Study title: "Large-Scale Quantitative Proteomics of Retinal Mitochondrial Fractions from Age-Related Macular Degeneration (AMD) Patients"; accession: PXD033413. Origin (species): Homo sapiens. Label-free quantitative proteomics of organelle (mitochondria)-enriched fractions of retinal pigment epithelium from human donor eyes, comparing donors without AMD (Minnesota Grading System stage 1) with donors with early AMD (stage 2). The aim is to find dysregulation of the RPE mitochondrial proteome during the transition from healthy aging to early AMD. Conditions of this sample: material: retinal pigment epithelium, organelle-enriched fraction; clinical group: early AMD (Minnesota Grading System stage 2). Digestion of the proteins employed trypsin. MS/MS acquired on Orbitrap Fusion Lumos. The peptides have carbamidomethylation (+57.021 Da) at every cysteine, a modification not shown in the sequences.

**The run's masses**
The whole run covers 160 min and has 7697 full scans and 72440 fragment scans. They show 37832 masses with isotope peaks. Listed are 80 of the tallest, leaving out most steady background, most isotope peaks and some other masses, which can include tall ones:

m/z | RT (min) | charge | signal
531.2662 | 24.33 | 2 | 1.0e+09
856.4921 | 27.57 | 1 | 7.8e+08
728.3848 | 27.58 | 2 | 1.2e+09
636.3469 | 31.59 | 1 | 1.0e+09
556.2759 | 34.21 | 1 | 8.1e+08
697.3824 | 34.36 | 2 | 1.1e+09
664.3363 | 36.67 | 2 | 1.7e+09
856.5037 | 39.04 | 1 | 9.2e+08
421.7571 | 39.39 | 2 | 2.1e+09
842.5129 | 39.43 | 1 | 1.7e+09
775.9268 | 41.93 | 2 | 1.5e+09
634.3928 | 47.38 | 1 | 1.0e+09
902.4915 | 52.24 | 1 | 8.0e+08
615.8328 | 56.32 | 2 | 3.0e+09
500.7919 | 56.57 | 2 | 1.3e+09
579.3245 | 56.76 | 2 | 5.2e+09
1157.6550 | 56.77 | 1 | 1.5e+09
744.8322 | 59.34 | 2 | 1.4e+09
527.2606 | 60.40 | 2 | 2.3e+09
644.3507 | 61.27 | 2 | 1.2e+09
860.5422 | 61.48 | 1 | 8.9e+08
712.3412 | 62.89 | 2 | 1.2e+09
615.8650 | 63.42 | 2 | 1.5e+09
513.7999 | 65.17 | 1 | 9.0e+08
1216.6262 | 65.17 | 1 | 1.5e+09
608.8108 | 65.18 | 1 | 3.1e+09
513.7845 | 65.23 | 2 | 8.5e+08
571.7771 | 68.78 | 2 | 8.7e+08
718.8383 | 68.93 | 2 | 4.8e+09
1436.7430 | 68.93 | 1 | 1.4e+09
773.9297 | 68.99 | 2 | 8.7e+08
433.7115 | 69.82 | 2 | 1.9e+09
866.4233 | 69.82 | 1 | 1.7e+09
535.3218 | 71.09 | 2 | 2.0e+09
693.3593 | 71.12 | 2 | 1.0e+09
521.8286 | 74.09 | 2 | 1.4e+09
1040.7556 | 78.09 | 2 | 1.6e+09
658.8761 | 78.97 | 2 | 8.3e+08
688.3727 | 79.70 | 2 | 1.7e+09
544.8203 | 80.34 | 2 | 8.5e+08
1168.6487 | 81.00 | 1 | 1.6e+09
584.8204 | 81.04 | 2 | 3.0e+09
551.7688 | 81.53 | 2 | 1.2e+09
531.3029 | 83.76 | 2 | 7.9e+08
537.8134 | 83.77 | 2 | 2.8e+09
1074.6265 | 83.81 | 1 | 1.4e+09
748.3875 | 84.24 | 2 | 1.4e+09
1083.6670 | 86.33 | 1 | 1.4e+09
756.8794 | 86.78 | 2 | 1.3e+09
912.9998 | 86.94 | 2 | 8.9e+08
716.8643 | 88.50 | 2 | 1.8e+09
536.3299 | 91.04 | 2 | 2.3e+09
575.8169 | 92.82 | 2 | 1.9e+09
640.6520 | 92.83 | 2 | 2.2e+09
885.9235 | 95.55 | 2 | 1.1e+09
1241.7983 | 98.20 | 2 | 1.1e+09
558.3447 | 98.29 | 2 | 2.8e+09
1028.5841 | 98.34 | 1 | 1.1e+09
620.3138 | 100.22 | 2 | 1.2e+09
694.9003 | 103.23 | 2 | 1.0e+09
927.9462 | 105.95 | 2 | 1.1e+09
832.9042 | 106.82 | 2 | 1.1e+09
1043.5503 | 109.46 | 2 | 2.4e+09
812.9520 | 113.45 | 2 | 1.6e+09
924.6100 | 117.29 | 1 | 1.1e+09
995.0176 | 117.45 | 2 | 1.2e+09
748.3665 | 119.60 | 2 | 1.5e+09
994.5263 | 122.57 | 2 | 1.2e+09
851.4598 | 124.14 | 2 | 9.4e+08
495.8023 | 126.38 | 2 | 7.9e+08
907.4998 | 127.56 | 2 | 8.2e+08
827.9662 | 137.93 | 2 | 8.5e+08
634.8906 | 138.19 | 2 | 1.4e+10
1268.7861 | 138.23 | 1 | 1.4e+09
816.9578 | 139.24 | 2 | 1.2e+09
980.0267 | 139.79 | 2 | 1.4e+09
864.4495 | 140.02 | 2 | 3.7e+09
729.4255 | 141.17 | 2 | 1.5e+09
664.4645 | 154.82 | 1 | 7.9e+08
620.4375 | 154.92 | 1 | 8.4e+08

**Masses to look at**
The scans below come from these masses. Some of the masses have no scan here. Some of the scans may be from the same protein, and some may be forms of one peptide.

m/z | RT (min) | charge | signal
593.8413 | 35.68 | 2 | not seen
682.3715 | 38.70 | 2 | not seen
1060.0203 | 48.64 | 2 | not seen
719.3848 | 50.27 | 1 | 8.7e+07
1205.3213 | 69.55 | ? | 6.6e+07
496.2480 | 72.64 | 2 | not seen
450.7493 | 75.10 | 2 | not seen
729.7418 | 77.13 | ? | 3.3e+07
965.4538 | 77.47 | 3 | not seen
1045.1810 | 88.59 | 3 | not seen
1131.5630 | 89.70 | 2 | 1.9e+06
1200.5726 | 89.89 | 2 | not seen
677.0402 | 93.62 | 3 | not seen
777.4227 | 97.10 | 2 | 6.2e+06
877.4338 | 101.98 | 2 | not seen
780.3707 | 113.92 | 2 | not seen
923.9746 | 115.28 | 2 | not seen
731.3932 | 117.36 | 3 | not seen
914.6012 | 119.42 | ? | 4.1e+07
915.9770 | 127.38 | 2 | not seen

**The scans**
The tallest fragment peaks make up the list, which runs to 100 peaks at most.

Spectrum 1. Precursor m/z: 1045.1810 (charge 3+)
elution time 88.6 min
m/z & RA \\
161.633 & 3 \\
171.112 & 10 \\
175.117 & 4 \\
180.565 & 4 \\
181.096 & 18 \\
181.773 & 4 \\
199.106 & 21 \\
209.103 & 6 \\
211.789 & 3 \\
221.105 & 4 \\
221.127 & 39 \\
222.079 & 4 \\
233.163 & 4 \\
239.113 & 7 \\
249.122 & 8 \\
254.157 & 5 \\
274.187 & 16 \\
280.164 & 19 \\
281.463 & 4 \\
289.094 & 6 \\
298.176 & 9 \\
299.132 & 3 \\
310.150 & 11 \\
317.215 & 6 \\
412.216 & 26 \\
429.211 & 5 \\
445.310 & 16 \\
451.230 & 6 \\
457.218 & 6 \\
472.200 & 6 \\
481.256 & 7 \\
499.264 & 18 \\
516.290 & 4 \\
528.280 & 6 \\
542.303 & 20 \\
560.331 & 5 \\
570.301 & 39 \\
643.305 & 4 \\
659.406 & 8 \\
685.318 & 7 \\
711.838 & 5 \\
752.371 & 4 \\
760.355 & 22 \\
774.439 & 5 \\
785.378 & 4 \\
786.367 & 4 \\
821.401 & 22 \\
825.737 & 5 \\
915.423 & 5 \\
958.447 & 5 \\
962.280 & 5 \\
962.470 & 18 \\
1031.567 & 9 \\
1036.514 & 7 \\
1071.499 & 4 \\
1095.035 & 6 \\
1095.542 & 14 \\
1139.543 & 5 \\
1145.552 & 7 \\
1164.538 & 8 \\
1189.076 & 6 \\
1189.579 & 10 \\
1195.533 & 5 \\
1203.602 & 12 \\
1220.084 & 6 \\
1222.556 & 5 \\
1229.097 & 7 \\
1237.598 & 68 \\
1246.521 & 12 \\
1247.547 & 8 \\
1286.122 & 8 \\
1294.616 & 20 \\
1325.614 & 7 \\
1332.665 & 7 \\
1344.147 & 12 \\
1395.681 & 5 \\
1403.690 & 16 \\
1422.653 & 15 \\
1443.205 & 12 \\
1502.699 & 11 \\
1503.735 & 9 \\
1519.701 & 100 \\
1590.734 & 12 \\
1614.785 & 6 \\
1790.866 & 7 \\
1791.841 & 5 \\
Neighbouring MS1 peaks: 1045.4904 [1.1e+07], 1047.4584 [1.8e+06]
Best hit: TFPTVNPSTGEVICQVAEGDKEDVDKAVK (prob. 99%)
Protein: Aldehyde dehydrogenase, mitochondrial (ALDH2, P05091)
What each peak is: y(23)²⁺ (1237.598), a(2) (221.127), int. PTVN (412.216), y(24)²⁺ (1294.616), int. PTV-H2O (280.164), y(27)³⁺ (962.470), y(13) (1403.690), y(4) (445.310), y(20)²⁺ 13C (1095.542), y(27)²⁺ (1443.205), y(11) (1203.602), y(25)²⁺ (1344.147), y(22)²⁺ 13C (1189.579), int. PTV (298.176), b(14) (1503.735), y(9) (1031.567), b(2) (249.122), y(6) (659.406), y(24)-NH3²⁺ (1286.122), y(21)²⁺ (1145.552), y(23)-NH3²⁺ (1229.097), y(12) (1332.665), y(16) (1790.866), b(5)-H2O (528.280), y(3) (317.215), int. PSTGE (472.200), y(20)²⁺ (1095.035), y(22)²⁺ (1189.076), y(7) (774.439), b(4)-H2O (429.211), y(5) (560.331), b(6)-NH3 (643.305), y(9)²⁺ (516.290), int. NPS (299.132)

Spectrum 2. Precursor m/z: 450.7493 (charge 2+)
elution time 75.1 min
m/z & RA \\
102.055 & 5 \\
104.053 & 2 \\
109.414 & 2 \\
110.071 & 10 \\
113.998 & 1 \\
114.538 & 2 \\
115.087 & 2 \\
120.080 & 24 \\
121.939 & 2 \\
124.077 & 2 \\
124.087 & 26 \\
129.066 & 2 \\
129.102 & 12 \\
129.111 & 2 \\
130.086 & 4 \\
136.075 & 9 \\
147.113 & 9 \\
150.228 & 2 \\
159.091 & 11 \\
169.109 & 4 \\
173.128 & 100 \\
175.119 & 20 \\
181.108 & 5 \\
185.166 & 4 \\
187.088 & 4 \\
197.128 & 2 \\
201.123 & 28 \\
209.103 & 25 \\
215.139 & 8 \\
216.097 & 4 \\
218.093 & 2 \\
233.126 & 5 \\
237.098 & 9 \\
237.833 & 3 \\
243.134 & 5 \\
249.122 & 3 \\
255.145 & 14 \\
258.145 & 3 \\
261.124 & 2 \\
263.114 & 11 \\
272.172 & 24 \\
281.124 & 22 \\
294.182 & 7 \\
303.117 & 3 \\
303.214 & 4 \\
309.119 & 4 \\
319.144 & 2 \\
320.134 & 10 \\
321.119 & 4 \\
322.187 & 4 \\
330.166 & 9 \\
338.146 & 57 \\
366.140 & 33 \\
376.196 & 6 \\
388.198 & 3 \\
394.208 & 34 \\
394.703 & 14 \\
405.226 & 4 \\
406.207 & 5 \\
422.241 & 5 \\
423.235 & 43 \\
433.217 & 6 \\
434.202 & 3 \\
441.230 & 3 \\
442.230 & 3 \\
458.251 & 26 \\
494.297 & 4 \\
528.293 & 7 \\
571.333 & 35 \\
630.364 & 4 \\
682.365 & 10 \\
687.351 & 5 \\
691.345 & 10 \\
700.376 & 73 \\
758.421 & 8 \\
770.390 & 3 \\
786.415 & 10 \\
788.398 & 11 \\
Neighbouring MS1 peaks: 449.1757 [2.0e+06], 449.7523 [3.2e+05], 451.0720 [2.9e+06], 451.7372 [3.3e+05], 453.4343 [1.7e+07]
Best hit: SLELWPR (prob. 98%)
Protein: Hormone-sensitive lipase (LIPE, Q05469)
What each peak is: a(2) (173.128), y(5) (700.376), y(4) (571.333), b(2) (201.123), y(3) (458.251), y(2) (272.172), y(1) (175.119), y(2)-NH3 (255.145), Imm-W (159.091), y(5)-H2O (682.365), b(3) (330.166), Imm-E (102.055)

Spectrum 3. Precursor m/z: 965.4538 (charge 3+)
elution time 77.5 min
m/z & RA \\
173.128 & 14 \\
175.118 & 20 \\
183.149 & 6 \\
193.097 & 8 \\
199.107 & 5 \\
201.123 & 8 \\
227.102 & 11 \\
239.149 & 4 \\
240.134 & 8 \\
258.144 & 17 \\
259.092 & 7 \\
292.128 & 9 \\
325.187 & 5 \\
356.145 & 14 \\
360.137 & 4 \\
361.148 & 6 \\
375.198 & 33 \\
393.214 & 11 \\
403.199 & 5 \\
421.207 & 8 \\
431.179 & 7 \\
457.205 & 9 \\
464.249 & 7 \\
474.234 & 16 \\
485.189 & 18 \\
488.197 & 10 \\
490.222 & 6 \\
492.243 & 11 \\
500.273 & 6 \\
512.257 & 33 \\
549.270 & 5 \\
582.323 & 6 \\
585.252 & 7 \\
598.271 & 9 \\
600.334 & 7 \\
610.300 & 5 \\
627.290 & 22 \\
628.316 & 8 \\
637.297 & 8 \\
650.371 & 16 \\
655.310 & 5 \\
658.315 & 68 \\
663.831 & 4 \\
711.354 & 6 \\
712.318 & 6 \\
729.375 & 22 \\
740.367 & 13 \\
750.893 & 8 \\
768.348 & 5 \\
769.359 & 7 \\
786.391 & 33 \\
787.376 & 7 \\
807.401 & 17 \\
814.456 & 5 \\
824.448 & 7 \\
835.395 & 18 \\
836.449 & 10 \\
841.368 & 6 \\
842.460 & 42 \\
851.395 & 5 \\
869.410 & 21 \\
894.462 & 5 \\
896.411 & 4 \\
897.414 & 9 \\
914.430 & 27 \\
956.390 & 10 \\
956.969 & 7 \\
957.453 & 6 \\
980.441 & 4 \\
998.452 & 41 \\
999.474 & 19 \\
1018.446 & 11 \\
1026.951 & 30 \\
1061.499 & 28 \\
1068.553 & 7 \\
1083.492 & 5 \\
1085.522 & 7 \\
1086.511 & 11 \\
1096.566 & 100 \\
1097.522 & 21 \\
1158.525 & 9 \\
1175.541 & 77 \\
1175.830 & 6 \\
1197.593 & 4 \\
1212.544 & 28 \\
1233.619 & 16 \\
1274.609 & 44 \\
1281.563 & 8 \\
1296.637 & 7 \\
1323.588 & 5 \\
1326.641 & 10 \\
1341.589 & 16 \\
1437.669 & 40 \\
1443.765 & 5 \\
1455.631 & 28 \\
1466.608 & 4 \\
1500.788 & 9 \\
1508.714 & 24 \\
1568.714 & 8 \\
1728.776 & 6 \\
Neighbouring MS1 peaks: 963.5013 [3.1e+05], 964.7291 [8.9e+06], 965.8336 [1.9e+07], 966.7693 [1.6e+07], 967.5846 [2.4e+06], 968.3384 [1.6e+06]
Best hit: LTQKEEIPEEELNEDVEEIDHAER (prob. 99%)
Protein: Plasma membrane calcium-transporting ATPase 2 (ATP2B2, Q01814)
What each peak is: b(7) (842.460), y(8) (998.452), y(3) (375.198), y(4) (512.257), y(17)²⁺ (1026.951), y(10) (1212.544), y(12) (1455.631), b(6) (729.375), y(9) (1097.522), y(7) (869.410), y(1) (175.118), int. PEEE (485.189), y(11) (1341.589), int. PEE (356.145), y(6) (740.367), y(17)-NH3²⁺ (1018.446), b(11) (1326.641), int. PEEEL (598.271), y(13) (1568.714), b(5) (600.334), b(7)-H2O (824.448), b(9) (1068.553), b(5)-H2O (582.323), int. KEEI (500.273), int. PEEELN (712.318), y(7)-H2O (851.395), b(11)-NH3²⁺ (655.310), y(11)-H2O (1323.588), b(3)-H2O (325.187), y(9)²⁺ (549.270), y(18)²⁺ (1083.492), b(10) (1197.593), y(8)-H2O (980.441), b(11)²⁺ (663.831)

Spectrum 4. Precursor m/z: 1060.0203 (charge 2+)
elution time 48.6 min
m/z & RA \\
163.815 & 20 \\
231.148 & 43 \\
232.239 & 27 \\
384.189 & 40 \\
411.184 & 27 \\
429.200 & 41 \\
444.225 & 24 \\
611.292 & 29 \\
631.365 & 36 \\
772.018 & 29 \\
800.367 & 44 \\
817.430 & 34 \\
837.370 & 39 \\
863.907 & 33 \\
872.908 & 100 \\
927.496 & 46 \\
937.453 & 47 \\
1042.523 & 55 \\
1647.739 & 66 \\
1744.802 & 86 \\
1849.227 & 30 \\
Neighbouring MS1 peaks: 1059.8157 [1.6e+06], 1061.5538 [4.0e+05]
Best hit: KVFPPDEIEQVSNKDDMK (prob. 60%)
Protein: Mitochondrial carrier homolog 1 (MTCH1, Q9NZJ7), if the peptide is right
What each peak is: y(15)²⁺ (872.908), y(15) (1744.802), y(14) (1647.739), y(16)-H2O²⁺ (937.453), y(7) (837.370), y(15)-H2O²⁺ (863.907)

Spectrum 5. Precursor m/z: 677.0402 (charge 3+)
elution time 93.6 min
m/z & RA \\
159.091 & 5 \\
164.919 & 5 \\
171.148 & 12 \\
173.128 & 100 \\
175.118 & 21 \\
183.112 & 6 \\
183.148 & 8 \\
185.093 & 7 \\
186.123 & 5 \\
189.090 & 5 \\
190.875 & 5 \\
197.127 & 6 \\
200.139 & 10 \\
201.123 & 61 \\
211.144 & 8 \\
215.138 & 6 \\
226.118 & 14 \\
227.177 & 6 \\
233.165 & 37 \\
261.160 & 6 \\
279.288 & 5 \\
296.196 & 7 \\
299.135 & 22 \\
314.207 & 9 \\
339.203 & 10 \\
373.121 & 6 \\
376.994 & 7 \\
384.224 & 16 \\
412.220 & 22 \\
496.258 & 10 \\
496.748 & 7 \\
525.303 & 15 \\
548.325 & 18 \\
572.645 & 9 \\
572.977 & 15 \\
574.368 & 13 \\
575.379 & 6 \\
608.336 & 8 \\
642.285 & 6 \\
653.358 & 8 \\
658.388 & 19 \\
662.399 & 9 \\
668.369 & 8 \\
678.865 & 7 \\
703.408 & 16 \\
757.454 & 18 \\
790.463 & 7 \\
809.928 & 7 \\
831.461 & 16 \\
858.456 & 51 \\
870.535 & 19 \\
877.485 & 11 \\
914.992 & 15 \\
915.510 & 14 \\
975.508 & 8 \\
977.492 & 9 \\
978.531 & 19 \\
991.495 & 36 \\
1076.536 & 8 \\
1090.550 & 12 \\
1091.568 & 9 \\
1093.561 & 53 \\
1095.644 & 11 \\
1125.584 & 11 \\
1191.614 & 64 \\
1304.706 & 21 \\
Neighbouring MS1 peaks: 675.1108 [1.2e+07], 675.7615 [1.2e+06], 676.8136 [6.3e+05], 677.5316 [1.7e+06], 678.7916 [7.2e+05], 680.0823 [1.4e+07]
Best hit: SILPSNLLTVCQEGTLKR (prob. 99%)
Protein: Phosphatidylinositol 4-kinase alpha (PI4KA, P42356)
What each peak is: a(2) (173.128), y(10) (1191.614), b(2) (201.123), y(15)²⁺ (858.456), y(8) (991.495), int. LPSN (412.220), int. PSN (299.135), y(1) (175.118), y(11) (1304.706), y(7) (831.461), y(6) (703.408), int. PSNLL (525.303), y(16)²⁺ (914.992), y(5) (574.368), y(9) (1090.550), y(8)²⁺ (496.258), y(3)-NH3²⁺ (200.139), b(3) (314.207), int. LP-CO (183.148), int. LP (211.144), y(14)²⁺ (809.928), b(3)-H2O (296.196), int. PS (185.093), int. LT-H2O (197.127), int. LT (215.138), b(2)-H2O (183.112)
Looks chimeric with: GSLPQLVSPIVSR (2+), giving y(6) (658.388), y(7) (757.454), y(8) (870.535), y(10) (1095.644)

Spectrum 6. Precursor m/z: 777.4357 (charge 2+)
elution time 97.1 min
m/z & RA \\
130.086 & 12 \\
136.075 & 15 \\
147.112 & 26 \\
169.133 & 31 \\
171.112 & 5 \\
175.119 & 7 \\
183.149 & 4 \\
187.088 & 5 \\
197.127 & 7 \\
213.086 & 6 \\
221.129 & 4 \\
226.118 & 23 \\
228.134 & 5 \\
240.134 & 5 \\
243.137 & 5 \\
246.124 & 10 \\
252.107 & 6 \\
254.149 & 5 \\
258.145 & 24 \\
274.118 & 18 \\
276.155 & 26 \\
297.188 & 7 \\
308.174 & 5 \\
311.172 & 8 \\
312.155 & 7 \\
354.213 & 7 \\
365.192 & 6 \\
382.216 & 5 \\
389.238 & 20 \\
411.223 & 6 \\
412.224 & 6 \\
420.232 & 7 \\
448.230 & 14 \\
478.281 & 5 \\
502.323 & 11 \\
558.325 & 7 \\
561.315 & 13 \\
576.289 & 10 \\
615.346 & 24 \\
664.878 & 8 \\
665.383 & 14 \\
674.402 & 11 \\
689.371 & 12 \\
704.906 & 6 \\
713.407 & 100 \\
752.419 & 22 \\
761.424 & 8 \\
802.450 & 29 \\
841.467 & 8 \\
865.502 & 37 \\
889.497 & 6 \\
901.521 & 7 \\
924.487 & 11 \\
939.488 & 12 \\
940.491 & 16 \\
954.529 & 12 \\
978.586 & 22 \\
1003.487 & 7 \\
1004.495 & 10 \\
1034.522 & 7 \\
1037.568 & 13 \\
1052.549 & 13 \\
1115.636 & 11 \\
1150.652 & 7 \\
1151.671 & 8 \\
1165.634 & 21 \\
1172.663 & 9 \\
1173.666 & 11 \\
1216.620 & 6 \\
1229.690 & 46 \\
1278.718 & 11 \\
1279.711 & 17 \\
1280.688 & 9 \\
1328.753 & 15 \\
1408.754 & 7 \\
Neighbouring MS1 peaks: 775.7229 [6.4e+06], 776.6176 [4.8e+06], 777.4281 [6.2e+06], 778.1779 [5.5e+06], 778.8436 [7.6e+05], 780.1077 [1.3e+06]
Best hit: GAPVGGHILSYLLEK (prob. 99%)
Protein: Unconventional myosin-Ic (MYO1C, O00159)
What each peak is: y(13)²⁺ (713.407), y(11) (1229.690), y(7) (865.502), int. PV-CO (169.133), b(9) (802.450), y(1) (147.112), y(2) (276.155), y(11)²⁺ (615.346), y(2)-H2O (258.145), b(3) (226.118), y(6) (752.419), y(8) (978.586), b(12) (1165.634), y(3) (389.238), b(13) 13C (1279.711), y(12) (1328.753), Imm-Y (136.075), int. PVGGH (448.230), y(5) (665.383), b(11) (1052.549), int. PVGGHI (561.315), b(8) (689.371), y(1)-NH3 (130.086), b(13) (1278.718), y(9) (1115.636), y(4) (502.323), y(10) 13C (1173.666), b(7) (576.289), y(10) (1172.663), y(12)²⁺ (664.878), int. PVGG (311.172), y(9)²⁺ (558.325), int. PV (197.127), b(10) (889.497), int. GGH (252.107), int. GGHI (365.192), int. GHI (308.174), int. PVG (254.149)

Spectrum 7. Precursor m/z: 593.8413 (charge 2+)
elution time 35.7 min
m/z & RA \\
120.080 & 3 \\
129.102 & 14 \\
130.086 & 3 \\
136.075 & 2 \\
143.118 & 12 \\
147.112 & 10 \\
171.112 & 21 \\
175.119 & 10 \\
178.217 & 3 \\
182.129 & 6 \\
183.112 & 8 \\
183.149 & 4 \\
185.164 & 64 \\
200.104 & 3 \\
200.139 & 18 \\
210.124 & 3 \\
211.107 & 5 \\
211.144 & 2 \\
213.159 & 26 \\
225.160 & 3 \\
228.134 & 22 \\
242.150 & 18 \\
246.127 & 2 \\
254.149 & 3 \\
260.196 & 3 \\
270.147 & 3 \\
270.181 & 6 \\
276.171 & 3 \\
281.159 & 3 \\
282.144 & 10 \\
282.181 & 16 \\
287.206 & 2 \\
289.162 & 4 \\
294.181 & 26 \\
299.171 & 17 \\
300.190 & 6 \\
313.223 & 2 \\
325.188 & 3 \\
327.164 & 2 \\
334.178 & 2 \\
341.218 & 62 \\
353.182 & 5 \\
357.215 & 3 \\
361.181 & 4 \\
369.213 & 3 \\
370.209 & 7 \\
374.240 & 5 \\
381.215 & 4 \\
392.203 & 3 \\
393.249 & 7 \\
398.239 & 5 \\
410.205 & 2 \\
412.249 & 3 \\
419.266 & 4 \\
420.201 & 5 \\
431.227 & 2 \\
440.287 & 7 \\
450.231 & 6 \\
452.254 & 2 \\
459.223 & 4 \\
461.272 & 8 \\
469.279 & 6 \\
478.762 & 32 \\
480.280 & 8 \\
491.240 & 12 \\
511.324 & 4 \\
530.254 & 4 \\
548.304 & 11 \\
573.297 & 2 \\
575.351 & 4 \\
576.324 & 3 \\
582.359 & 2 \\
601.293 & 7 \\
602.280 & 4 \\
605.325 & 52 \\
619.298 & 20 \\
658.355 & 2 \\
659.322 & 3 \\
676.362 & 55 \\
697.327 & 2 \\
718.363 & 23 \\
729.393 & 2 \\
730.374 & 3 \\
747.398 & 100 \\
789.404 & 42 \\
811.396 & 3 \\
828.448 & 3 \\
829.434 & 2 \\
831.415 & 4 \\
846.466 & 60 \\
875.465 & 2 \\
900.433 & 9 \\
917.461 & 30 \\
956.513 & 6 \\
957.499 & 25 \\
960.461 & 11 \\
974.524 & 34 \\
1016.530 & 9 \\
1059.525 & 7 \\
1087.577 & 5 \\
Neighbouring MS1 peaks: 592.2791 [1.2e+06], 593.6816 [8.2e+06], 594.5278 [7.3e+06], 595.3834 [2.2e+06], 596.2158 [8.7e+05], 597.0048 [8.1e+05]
Best hit: VIQVAAGSSNLK (prob. 99%)
Protein: Aldehyde dehydrogenase, mitochondrial (ALDH2, P05091)
What each peak is: y(8) (747.398), a(2) (185.164), b(3) (341.218), y(9) (846.466), y(7) (676.362), y(6) (605.325), y(10) (974.524), y(10)-H2O²⁺ (478.762), b(2) (213.159), y(10)-NH3 (957.499), int. QV (228.134), int. IQ (242.150), int. QV-CO (200.139), int. QVA (299.171), y(1)-H2O (129.102), y(5) (548.304), y(1) (147.112), y(4) (461.272), b(4) (440.287), int. QVAA (370.209), y(10)-H2O (956.513), y(3) (374.240), b(5) (511.324), y(3)-NH3 (357.215), y(8)-NH3 (730.374), y(1)-NH3 (130.086), int. AAG (200.104), y(2) (260.196), a(3) (313.223), y(8)-H2O (729.393), y(7)-H2O (658.355), b(6) (582.359), y(9)-NH3 (829.434)
Looks chimeric with: VAVQAVQAMNR (2+), giving b(2) (171.112), y(1) (175.119), b(3) (270.181), y(2) (289.162), b(4) (398.239), y(3) (420.201), b(5) (469.279), y(4) (491.240), y(5) (619.298), y(6) (718.363), y(7) (789.404), y(8) (917.461), y(9) (1016.530)

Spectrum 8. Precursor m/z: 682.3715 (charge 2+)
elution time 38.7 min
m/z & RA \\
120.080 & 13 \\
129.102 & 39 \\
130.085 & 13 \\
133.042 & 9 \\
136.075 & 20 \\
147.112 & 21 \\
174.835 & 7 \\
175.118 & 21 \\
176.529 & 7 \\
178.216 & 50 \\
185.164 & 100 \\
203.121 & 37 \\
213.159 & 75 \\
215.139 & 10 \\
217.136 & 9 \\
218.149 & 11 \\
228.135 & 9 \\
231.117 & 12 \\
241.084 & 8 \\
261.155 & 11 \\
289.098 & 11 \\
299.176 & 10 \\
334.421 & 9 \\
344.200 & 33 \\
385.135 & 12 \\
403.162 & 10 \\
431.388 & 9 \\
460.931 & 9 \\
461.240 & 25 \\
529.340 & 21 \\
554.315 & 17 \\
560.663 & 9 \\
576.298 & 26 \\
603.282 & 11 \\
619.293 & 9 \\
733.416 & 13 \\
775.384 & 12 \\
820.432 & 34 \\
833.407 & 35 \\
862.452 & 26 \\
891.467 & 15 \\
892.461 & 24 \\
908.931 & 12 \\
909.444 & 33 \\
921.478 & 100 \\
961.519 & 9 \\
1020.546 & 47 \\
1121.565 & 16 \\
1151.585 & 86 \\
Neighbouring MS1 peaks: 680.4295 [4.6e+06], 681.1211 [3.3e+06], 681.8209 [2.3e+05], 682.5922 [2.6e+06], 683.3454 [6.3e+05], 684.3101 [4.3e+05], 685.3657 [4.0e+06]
Best hit: VIMVTGD(-18.01)HPITAK (prob. 85%)
Protein: Sodium/potassium-transporting ATPase subunit alpha-1 (ATP1A1, P05023) (or a close relative)
What each peak is: y(9) (921.478), a(2) (185.164), y(11) (1151.585), b(2) (213.159), y(10) (1020.546), y(1)-H2O (129.102), int. MV-CO (203.121), y(8) (820.432), b(3) (344.200), y(11)²⁺ (576.298), y(9)²⁺ (461.240), y(5) (529.340), y(1) (147.112), y(1)-NH3 (130.085), int. MV (231.117), y(2) (218.149), int. IT (215.139)

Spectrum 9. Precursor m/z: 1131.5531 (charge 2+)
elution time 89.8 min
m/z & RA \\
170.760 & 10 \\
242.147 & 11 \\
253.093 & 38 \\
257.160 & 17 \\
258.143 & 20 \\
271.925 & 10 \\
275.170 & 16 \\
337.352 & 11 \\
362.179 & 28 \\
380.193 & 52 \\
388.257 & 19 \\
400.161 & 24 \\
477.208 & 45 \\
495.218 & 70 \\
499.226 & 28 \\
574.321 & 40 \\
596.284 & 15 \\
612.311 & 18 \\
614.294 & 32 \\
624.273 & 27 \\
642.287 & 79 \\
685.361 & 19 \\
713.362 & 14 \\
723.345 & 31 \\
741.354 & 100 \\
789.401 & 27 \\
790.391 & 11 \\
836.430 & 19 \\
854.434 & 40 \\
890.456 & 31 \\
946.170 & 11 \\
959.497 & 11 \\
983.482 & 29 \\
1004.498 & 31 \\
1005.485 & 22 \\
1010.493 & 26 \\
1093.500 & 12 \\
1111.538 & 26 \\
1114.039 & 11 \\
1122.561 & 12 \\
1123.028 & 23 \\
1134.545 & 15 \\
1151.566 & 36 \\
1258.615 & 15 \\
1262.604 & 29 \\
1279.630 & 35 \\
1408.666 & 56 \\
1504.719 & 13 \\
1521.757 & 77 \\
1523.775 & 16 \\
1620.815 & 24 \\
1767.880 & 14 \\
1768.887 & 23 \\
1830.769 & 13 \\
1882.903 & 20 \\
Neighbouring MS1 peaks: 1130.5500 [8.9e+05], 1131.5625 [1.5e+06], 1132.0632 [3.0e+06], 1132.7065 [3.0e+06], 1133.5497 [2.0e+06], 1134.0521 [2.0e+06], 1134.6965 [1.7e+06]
Best hit: EIHDFVLEQFNTSQGELQK (prob. 99%)
Protein: Phosphatidylinositol 4-kinase alpha (PI4KA, P42356)
What each peak is: b(6) (741.354), b(5) (642.287), y(13) (1521.757), b(4) (495.218), y(12) (1408.666), b(3) (380.193), b(4)-H2O (477.208), y(5) (574.321), b(7) (854.434), int. HD (253.093), y(10) (1151.566), y(11) (1279.630), a(5) (614.294), y(8) (890.456), b(6)-H2O (723.345), y(9) (1004.498), b(8) (983.482), y(11)-NH3 (1262.604), b(3)-H2O (362.179), int. HDFV (499.226), b(5)-H2O (624.273), y(7) (789.401), b(9) (1111.538), y(17)²⁺ (1010.493), int. HDF (400.161), y(14) (1620.815), parent-NH3²⁺ (1123.028), y(15) 13C (1768.887), y(2)-NH3 (258.143), y(16) (1882.903), y(3) (388.257), b(7)-H2O (836.430), y(2)-H2O (257.160), y(2) (275.170), b(10) (1258.615), y(10)-NH3 (1134.545), a(6) (713.362), y(15) (1767.880), y(13)-NH3 (1504.719), parent-H2O²⁺ (1122.561), int. LQ (242.147)

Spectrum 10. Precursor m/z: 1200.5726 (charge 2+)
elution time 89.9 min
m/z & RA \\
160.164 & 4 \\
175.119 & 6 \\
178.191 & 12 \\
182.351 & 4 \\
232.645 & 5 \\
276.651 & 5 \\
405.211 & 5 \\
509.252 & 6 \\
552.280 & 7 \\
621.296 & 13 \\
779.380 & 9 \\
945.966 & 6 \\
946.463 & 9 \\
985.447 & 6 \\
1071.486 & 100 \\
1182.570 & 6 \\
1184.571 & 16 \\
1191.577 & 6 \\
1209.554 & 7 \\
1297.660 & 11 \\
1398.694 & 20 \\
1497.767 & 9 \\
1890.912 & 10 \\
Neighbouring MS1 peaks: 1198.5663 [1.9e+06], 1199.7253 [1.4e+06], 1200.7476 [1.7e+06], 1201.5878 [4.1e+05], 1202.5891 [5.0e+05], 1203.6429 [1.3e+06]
Best hit: AQWGSNMQVTLIPTHDSEVMR (prob. 90%)
Protein: Microtubule-associated protein 1B (MAP1B, P46821)
What each peak is: y(9) (1071.486), y(12) (1398.694), y(10) (1184.571), y(5) (621.296), y(11) (1297.660), y(13) (1497.767), parent-H2O²⁺ (1191.577), y(1) (175.119)

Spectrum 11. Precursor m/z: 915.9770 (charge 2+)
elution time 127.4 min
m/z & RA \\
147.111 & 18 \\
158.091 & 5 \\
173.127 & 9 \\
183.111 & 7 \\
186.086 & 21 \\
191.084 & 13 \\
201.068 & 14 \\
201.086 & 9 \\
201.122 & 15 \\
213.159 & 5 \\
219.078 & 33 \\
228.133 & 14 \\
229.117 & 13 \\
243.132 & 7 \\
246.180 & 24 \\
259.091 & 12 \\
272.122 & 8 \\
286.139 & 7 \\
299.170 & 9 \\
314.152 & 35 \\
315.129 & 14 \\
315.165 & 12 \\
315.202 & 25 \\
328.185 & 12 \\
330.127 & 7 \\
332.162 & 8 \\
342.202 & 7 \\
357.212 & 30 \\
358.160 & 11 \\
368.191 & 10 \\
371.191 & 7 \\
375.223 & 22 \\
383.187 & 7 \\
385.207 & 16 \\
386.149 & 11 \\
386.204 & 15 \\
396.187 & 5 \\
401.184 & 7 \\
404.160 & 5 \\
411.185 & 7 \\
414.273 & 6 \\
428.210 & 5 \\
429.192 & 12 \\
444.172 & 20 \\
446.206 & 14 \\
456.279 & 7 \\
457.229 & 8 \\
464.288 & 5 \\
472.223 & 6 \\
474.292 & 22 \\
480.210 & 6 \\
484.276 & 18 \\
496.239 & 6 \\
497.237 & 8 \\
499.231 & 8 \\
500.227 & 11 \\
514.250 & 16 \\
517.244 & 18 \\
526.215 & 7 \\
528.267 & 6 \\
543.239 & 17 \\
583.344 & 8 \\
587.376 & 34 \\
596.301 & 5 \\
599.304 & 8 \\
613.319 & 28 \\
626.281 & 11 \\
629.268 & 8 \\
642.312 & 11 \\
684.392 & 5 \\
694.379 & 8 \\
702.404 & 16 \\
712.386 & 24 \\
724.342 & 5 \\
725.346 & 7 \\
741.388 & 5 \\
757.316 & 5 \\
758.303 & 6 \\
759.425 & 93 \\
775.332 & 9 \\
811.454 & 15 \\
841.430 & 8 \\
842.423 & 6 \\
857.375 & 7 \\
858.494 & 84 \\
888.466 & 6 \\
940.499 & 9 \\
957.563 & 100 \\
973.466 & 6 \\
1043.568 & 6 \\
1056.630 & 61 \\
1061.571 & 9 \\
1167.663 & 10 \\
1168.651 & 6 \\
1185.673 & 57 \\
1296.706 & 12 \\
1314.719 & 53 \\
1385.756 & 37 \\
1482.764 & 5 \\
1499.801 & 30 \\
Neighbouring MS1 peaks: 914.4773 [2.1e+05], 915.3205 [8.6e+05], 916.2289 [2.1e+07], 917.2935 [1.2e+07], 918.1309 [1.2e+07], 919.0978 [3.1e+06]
Best hit: MSINAEEVVVGDLVEVK (prob. 99%)
Protein: Sodium/potassium-transporting ATPase subunit alpha-1 (ATP1A1, P05023)
What each peak is: y(9) (957.563), y(7) (759.425), y(8) (858.494), y(10) (1056.630), y(11) (1185.673), y(12) (1314.719), y(13) (1385.756), b(3)-H2O (314.152), y(5) (587.376), b(2) (219.078), y(3)-H2O (357.212), y(14) (1499.801), y(2) (246.180), y(3) (375.223), y(4) (474.292), int. NA (186.086), int. NAEE (444.172), b(5) (517.244), y(1) (147.111), int. VGDL (385.207), y(6) (702.404), int. SINA (386.204), int. SI (201.122), b(4) (446.206), int. IN (228.133), b(2)-H2O (201.068), int. NAE (315.129), a(2) (191.084), int. EV (229.117), int. SIN (315.165), y(12)-H2O (1296.706), int. EVV (328.185), int. EE (259.091), int. EEV (358.160), y(11)-H2O (1167.663), int. AE (201.086), b(7) (775.332), int. INA (299.170), int. SI-CO (173.127), int. EEVV (457.229), int. VGD (272.122), b(5)-H2O (499.231), b(3) (332.162), int. GDL (286.139), b(8)-NH3 (857.375), int. LVE (342.202), int. AEE (330.127), y(4)-H2O (456.279), int. SI-H2O (183.111), int. VVGD (371.191), y(11)-NH3 (1168.651), b(9) (973.466), b(7)-NH3 (758.303), int. LV (213.159), int. NA-CO (158.091), y(14)-H2O²⁺ (741.388), y(14)-NH3 (1482.764), y(6)-H2O (684.392), b(7)-H2O (757.316)

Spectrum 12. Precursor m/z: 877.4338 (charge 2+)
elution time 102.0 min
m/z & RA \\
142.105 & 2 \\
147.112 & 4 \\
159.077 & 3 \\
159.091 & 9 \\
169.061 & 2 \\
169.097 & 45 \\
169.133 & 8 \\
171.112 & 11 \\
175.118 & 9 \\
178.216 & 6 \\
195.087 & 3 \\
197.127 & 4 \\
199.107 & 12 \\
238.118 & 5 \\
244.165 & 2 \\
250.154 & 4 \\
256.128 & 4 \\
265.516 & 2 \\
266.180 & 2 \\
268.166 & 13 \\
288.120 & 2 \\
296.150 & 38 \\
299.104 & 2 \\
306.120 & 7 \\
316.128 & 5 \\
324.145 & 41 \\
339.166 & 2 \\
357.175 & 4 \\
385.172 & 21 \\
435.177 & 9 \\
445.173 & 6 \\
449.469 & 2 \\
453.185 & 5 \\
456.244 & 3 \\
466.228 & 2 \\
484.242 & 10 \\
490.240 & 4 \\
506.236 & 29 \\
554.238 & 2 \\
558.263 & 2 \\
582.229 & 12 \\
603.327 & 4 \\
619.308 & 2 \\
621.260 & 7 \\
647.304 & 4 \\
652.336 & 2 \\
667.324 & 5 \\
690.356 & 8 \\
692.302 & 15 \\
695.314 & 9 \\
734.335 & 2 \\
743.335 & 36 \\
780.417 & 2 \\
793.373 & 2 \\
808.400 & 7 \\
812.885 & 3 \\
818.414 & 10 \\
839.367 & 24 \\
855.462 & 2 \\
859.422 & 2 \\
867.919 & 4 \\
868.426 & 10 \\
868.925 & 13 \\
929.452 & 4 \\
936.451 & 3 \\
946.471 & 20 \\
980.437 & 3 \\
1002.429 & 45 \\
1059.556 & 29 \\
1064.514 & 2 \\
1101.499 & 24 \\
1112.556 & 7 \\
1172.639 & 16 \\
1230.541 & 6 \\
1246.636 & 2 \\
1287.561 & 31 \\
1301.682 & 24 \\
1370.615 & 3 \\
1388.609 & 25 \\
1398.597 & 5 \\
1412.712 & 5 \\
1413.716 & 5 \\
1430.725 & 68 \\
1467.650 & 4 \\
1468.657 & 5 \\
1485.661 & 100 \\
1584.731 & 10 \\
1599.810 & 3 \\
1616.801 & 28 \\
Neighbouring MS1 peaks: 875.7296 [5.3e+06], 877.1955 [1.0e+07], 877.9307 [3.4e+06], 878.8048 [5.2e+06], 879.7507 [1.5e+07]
Best hit: HWEEILQQSLWER (prob. 99%)
Protein: Dynamin-like GTPase OPA1, mitochondrial (OPA1, O60313)
What each peak is: y(11) (1430.725), b(2) (324.145), a(2) (296.150), y(8) (1059.556), y(12) (1616.801), y(10) (1301.682), y(7) (946.471), y(9) (1172.639), parent-NH3²⁺ (868.925), b(4) (582.229), y(6) (818.414), parent-H2O²⁺ (868.426), b(3)-H2O (435.177), Imm-W (159.091), b(5) (695.314), y(1) (175.118), y(5) (690.356), b(6) (808.400), int. WEE (445.173), y(11)-H2O 13C (1413.716), y(11)-H2O (1412.712), b(3) (453.185), y(3) (490.240), y(4) (603.327), y(7)-NH3 (929.452), b(7) (936.451), b(8) (1064.514), a(4) (554.238)

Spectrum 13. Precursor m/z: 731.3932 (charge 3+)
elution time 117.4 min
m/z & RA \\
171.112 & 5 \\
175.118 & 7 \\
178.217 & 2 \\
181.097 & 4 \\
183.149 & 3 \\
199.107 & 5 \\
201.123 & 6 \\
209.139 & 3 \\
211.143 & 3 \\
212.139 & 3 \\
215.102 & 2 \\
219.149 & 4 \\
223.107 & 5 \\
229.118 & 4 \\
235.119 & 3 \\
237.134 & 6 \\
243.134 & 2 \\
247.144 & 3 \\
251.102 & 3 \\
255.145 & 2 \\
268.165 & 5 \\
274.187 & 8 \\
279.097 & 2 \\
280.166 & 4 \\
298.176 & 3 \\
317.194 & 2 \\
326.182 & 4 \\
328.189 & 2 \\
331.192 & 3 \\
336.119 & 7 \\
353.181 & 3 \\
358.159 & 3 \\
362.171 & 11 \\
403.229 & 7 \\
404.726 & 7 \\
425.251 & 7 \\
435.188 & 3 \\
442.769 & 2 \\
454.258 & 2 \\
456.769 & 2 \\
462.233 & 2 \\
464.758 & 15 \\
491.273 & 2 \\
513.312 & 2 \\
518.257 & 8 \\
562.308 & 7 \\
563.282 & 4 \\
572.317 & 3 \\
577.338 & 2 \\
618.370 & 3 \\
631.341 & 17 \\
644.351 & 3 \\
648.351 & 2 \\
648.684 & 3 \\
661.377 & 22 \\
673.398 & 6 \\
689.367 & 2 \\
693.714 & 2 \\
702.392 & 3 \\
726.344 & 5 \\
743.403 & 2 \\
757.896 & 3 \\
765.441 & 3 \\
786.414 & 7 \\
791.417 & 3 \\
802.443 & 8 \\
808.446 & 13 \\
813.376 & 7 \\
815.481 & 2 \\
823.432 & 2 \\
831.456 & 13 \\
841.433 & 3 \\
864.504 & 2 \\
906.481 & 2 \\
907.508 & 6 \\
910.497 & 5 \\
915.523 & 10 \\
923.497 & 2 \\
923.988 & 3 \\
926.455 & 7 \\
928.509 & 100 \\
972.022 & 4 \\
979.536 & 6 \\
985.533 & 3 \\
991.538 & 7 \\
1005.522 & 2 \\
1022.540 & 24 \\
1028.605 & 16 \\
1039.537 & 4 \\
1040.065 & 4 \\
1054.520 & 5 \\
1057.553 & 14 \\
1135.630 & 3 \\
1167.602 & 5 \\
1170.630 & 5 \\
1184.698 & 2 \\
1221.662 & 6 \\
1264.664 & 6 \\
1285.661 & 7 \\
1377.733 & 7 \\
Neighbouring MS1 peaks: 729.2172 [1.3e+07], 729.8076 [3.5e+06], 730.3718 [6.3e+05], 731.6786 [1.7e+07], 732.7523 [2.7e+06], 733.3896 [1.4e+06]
Best hit: none found
Several fragments fit a peptide of similar m/z: IPGLLSPHPLLQLSYTATDR (3+), giving y(1) (175.118), b(2) (211.143), b(3) (268.165), y(4) (462.233), y(5) (563.282), y(6) (726.344), y(7) (813.376), b(8) (815.481), y(8) (926.455), y(9) (1054.520), y(10) (1167.602), y(12) (1377.733)

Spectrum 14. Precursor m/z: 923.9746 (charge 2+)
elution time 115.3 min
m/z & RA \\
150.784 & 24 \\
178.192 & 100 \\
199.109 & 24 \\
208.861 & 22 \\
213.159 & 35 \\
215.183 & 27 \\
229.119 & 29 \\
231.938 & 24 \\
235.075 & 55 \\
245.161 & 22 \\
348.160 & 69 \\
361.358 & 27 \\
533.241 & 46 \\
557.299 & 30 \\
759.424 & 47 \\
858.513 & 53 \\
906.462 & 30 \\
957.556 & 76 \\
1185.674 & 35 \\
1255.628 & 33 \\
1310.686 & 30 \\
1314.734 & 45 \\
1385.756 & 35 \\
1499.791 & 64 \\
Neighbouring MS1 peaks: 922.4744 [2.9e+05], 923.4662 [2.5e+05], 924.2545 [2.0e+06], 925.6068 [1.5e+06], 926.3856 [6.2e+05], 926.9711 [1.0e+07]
Relative to scan 11, this peptide measures about 16.00 Da heavier. The peaks in common include scan 11's y(7), y(9), y(11), y(12), y(13) and y(14). Moved by the same mass: that scan's b(2) to 235.075, b(3) to 348.160, b(5) to 533.241.
Best hit: M(+15.99)SINAEEVVVGDLVEVK (prob. 90%)
Protein: Sodium/potassium-transporting ATPase subunit alpha-1 (ATP1A1, P05023)
What each peak is: y(9) (957.556), b(3) (348.160), y(14) (1499.791), b(2) (235.075), y(7) (759.424), b(5) (533.241), y(12) (1314.734), y(11) (1185.674), y(13) (1385.756), int. LV (213.159), int. EV (229.119)

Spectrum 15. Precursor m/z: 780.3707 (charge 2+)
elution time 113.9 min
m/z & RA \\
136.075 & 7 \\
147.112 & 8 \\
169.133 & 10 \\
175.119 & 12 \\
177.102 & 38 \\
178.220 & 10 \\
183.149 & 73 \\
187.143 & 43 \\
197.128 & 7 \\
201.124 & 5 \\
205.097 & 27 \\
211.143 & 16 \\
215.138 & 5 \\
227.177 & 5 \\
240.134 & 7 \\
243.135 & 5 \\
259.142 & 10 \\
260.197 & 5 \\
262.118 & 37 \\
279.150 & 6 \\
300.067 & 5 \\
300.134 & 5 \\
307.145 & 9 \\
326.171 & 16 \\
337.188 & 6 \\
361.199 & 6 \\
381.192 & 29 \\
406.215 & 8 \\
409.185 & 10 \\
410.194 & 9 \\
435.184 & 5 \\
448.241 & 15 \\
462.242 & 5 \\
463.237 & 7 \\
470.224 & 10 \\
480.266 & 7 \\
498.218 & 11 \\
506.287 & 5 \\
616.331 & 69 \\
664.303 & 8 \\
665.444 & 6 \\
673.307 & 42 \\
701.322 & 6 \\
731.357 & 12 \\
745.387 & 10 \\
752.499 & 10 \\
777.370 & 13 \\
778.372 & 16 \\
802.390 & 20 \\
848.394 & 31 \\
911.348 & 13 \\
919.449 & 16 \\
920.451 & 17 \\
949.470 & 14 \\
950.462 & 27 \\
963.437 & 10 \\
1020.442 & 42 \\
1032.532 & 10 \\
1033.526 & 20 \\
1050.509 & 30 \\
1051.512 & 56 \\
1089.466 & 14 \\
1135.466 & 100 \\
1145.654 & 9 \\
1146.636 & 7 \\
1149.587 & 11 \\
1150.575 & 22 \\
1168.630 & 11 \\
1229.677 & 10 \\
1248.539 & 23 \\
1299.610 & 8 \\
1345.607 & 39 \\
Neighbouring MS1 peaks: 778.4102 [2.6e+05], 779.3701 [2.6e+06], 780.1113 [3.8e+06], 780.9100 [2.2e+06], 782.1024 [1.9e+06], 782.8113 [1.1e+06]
Best hit: TIPIDGDFFS(+27.99)YTR (prob. 75%); or TIPIDGDFFSYT(+27.99)R (prob. 10%)
Protein: Aldehyde dehydrogenase, mitochondrial (ALDH2, P05091)
What each peak is (top candidate): y(9) (1135.466), a(2) (187.143), y(8) (1020.442), y(11)²⁺ (673.307), y(11) (1345.607), y(6) (848.394), y(10) (1248.539), int. PID (326.171), y(1) (175.119), int. PIDGD (498.218), y(2)-NH3 (259.142), y(11)-H2O²⁺ (664.303), b(2)-H2O (197.128), Imm-Y (136.075), y(5) (701.322), b(2) (215.138)

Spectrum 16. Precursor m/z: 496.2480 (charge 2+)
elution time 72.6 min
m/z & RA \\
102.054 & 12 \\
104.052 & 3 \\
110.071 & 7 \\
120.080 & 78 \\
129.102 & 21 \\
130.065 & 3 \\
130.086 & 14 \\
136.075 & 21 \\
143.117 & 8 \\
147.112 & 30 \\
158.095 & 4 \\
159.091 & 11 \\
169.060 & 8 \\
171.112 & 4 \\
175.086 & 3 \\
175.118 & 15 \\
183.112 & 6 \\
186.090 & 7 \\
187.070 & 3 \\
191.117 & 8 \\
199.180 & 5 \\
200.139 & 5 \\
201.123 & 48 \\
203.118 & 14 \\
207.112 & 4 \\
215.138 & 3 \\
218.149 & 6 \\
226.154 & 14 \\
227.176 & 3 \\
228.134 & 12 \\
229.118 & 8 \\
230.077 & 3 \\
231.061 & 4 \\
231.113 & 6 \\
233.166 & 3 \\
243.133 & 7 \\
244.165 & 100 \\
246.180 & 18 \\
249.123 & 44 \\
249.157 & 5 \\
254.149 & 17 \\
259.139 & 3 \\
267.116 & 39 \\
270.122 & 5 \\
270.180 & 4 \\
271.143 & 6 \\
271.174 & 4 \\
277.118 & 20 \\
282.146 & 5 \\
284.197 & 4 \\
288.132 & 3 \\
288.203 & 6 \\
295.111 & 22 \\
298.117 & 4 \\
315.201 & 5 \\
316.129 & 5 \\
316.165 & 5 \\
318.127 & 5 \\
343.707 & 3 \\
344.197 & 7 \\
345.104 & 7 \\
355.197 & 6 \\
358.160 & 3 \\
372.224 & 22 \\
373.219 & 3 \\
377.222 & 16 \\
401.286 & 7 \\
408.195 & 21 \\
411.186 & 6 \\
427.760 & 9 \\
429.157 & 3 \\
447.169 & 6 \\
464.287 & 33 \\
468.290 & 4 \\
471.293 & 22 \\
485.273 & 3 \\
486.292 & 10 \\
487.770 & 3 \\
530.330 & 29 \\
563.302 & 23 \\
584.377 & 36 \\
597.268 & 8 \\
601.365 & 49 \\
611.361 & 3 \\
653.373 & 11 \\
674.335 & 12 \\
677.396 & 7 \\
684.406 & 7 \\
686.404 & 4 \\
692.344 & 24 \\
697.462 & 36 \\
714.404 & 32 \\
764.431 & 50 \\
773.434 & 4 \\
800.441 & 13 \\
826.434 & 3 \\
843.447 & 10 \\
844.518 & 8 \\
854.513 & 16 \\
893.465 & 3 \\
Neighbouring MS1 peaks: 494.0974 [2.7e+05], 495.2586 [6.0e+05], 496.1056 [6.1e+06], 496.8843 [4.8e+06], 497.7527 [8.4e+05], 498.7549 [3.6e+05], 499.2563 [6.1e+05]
Best hit: EGIEWMVK (prob. 90%)
Protein: ADP-ribosylation factor-related protein 1 (ARFRP1, Q13795)
What each peak is: y(1) (147.112), y(5) (692.344), y(4) (563.302), y(1)-H2O (129.102), y(2) (246.180), y(3) (377.222), y(1)-NH3 (130.086), y(5)-H2O (674.335), a(1) (102.054), Imm-W (159.091), b(5)-H2O (597.268), b(2)-H2O (169.060), b(4)-H2O (411.186), b(3)-H2O (282.146), Imm-M (104.052), b(2) (187.070)
Looks chimeric with: M(+15.99)FLLVGAPK (2+), giving y(2) (244.165), b(2) (295.111), y(3) (315.201), y(4) (372.224), b(3) (408.195), y(5) (471.293), y(6) (584.377), y(7) (697.462)

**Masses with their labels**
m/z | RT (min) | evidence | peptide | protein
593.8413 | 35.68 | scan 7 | VIQVAAGSSNLK | ALDH2
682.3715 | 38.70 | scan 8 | VIMVTGD(-18.01)HPITAK | ATP1A1 (or a close relative)
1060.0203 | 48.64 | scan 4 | KVFPPDEIEQVSNKDDMK (uncertain) | MTCH1, if the peptide is right
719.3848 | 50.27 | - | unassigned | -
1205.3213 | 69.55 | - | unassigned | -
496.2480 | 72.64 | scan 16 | EGIEWMVK | ARFRP1
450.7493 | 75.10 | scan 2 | SLELWPR | LIPE
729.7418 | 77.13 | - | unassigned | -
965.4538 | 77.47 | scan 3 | LTQKEEIPEEELNEDVEEIDHAER | ATP2B2
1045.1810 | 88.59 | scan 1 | TFPTVNPSTGEVICQVAEGDKEDVDKAVK | ALDH2
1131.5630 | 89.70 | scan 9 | EIHDFVLEQFNTSQGELQK | PI4KA
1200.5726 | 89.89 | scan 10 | AQWGSNMQVTLIPTHDSEVMR | MAP1B
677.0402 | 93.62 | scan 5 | SILPSNLLTVCQEGTLKR | PI4KA
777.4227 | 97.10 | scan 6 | GAPVGGHILSYLLEK | MYO1C
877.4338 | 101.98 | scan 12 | HWEEILQQSLWER | OPA1
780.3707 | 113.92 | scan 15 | TIPIDGDFFS(+27.99)YTR (site uncertain) | ALDH2
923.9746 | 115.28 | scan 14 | M(+15.99)SINAEEVVVGDLVEVK | ATP1A1
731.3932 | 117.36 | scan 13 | unassigned | -
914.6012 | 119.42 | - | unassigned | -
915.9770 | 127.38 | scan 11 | MSINAEEVVVGDLVEVK | ATP1A1

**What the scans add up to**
- Scans 1, 7 and 15: 3 peptides of Aldehyde dehydrogenase, mitochondrial (ALDH2, P05091). These scans cover residues 53-81, 160-172 and 269-280 of its 517 residues.
- Scans 5 and 9: 2 peptides of Phosphatidylinositol 4-kinase alpha (PI4KA, P42356). These scans cover residues 236-253 and 398-416 of its 2102 residues.
- Scans 8, 11 and 14: 2 peptides of Sodium/potassium-transporting ATPase subunit alpha-1 (ATP1A1, P05023). These scans cover residues 178-194 and 613-625 of its 1023 residues. 1 of the peptides could also come from a close relative.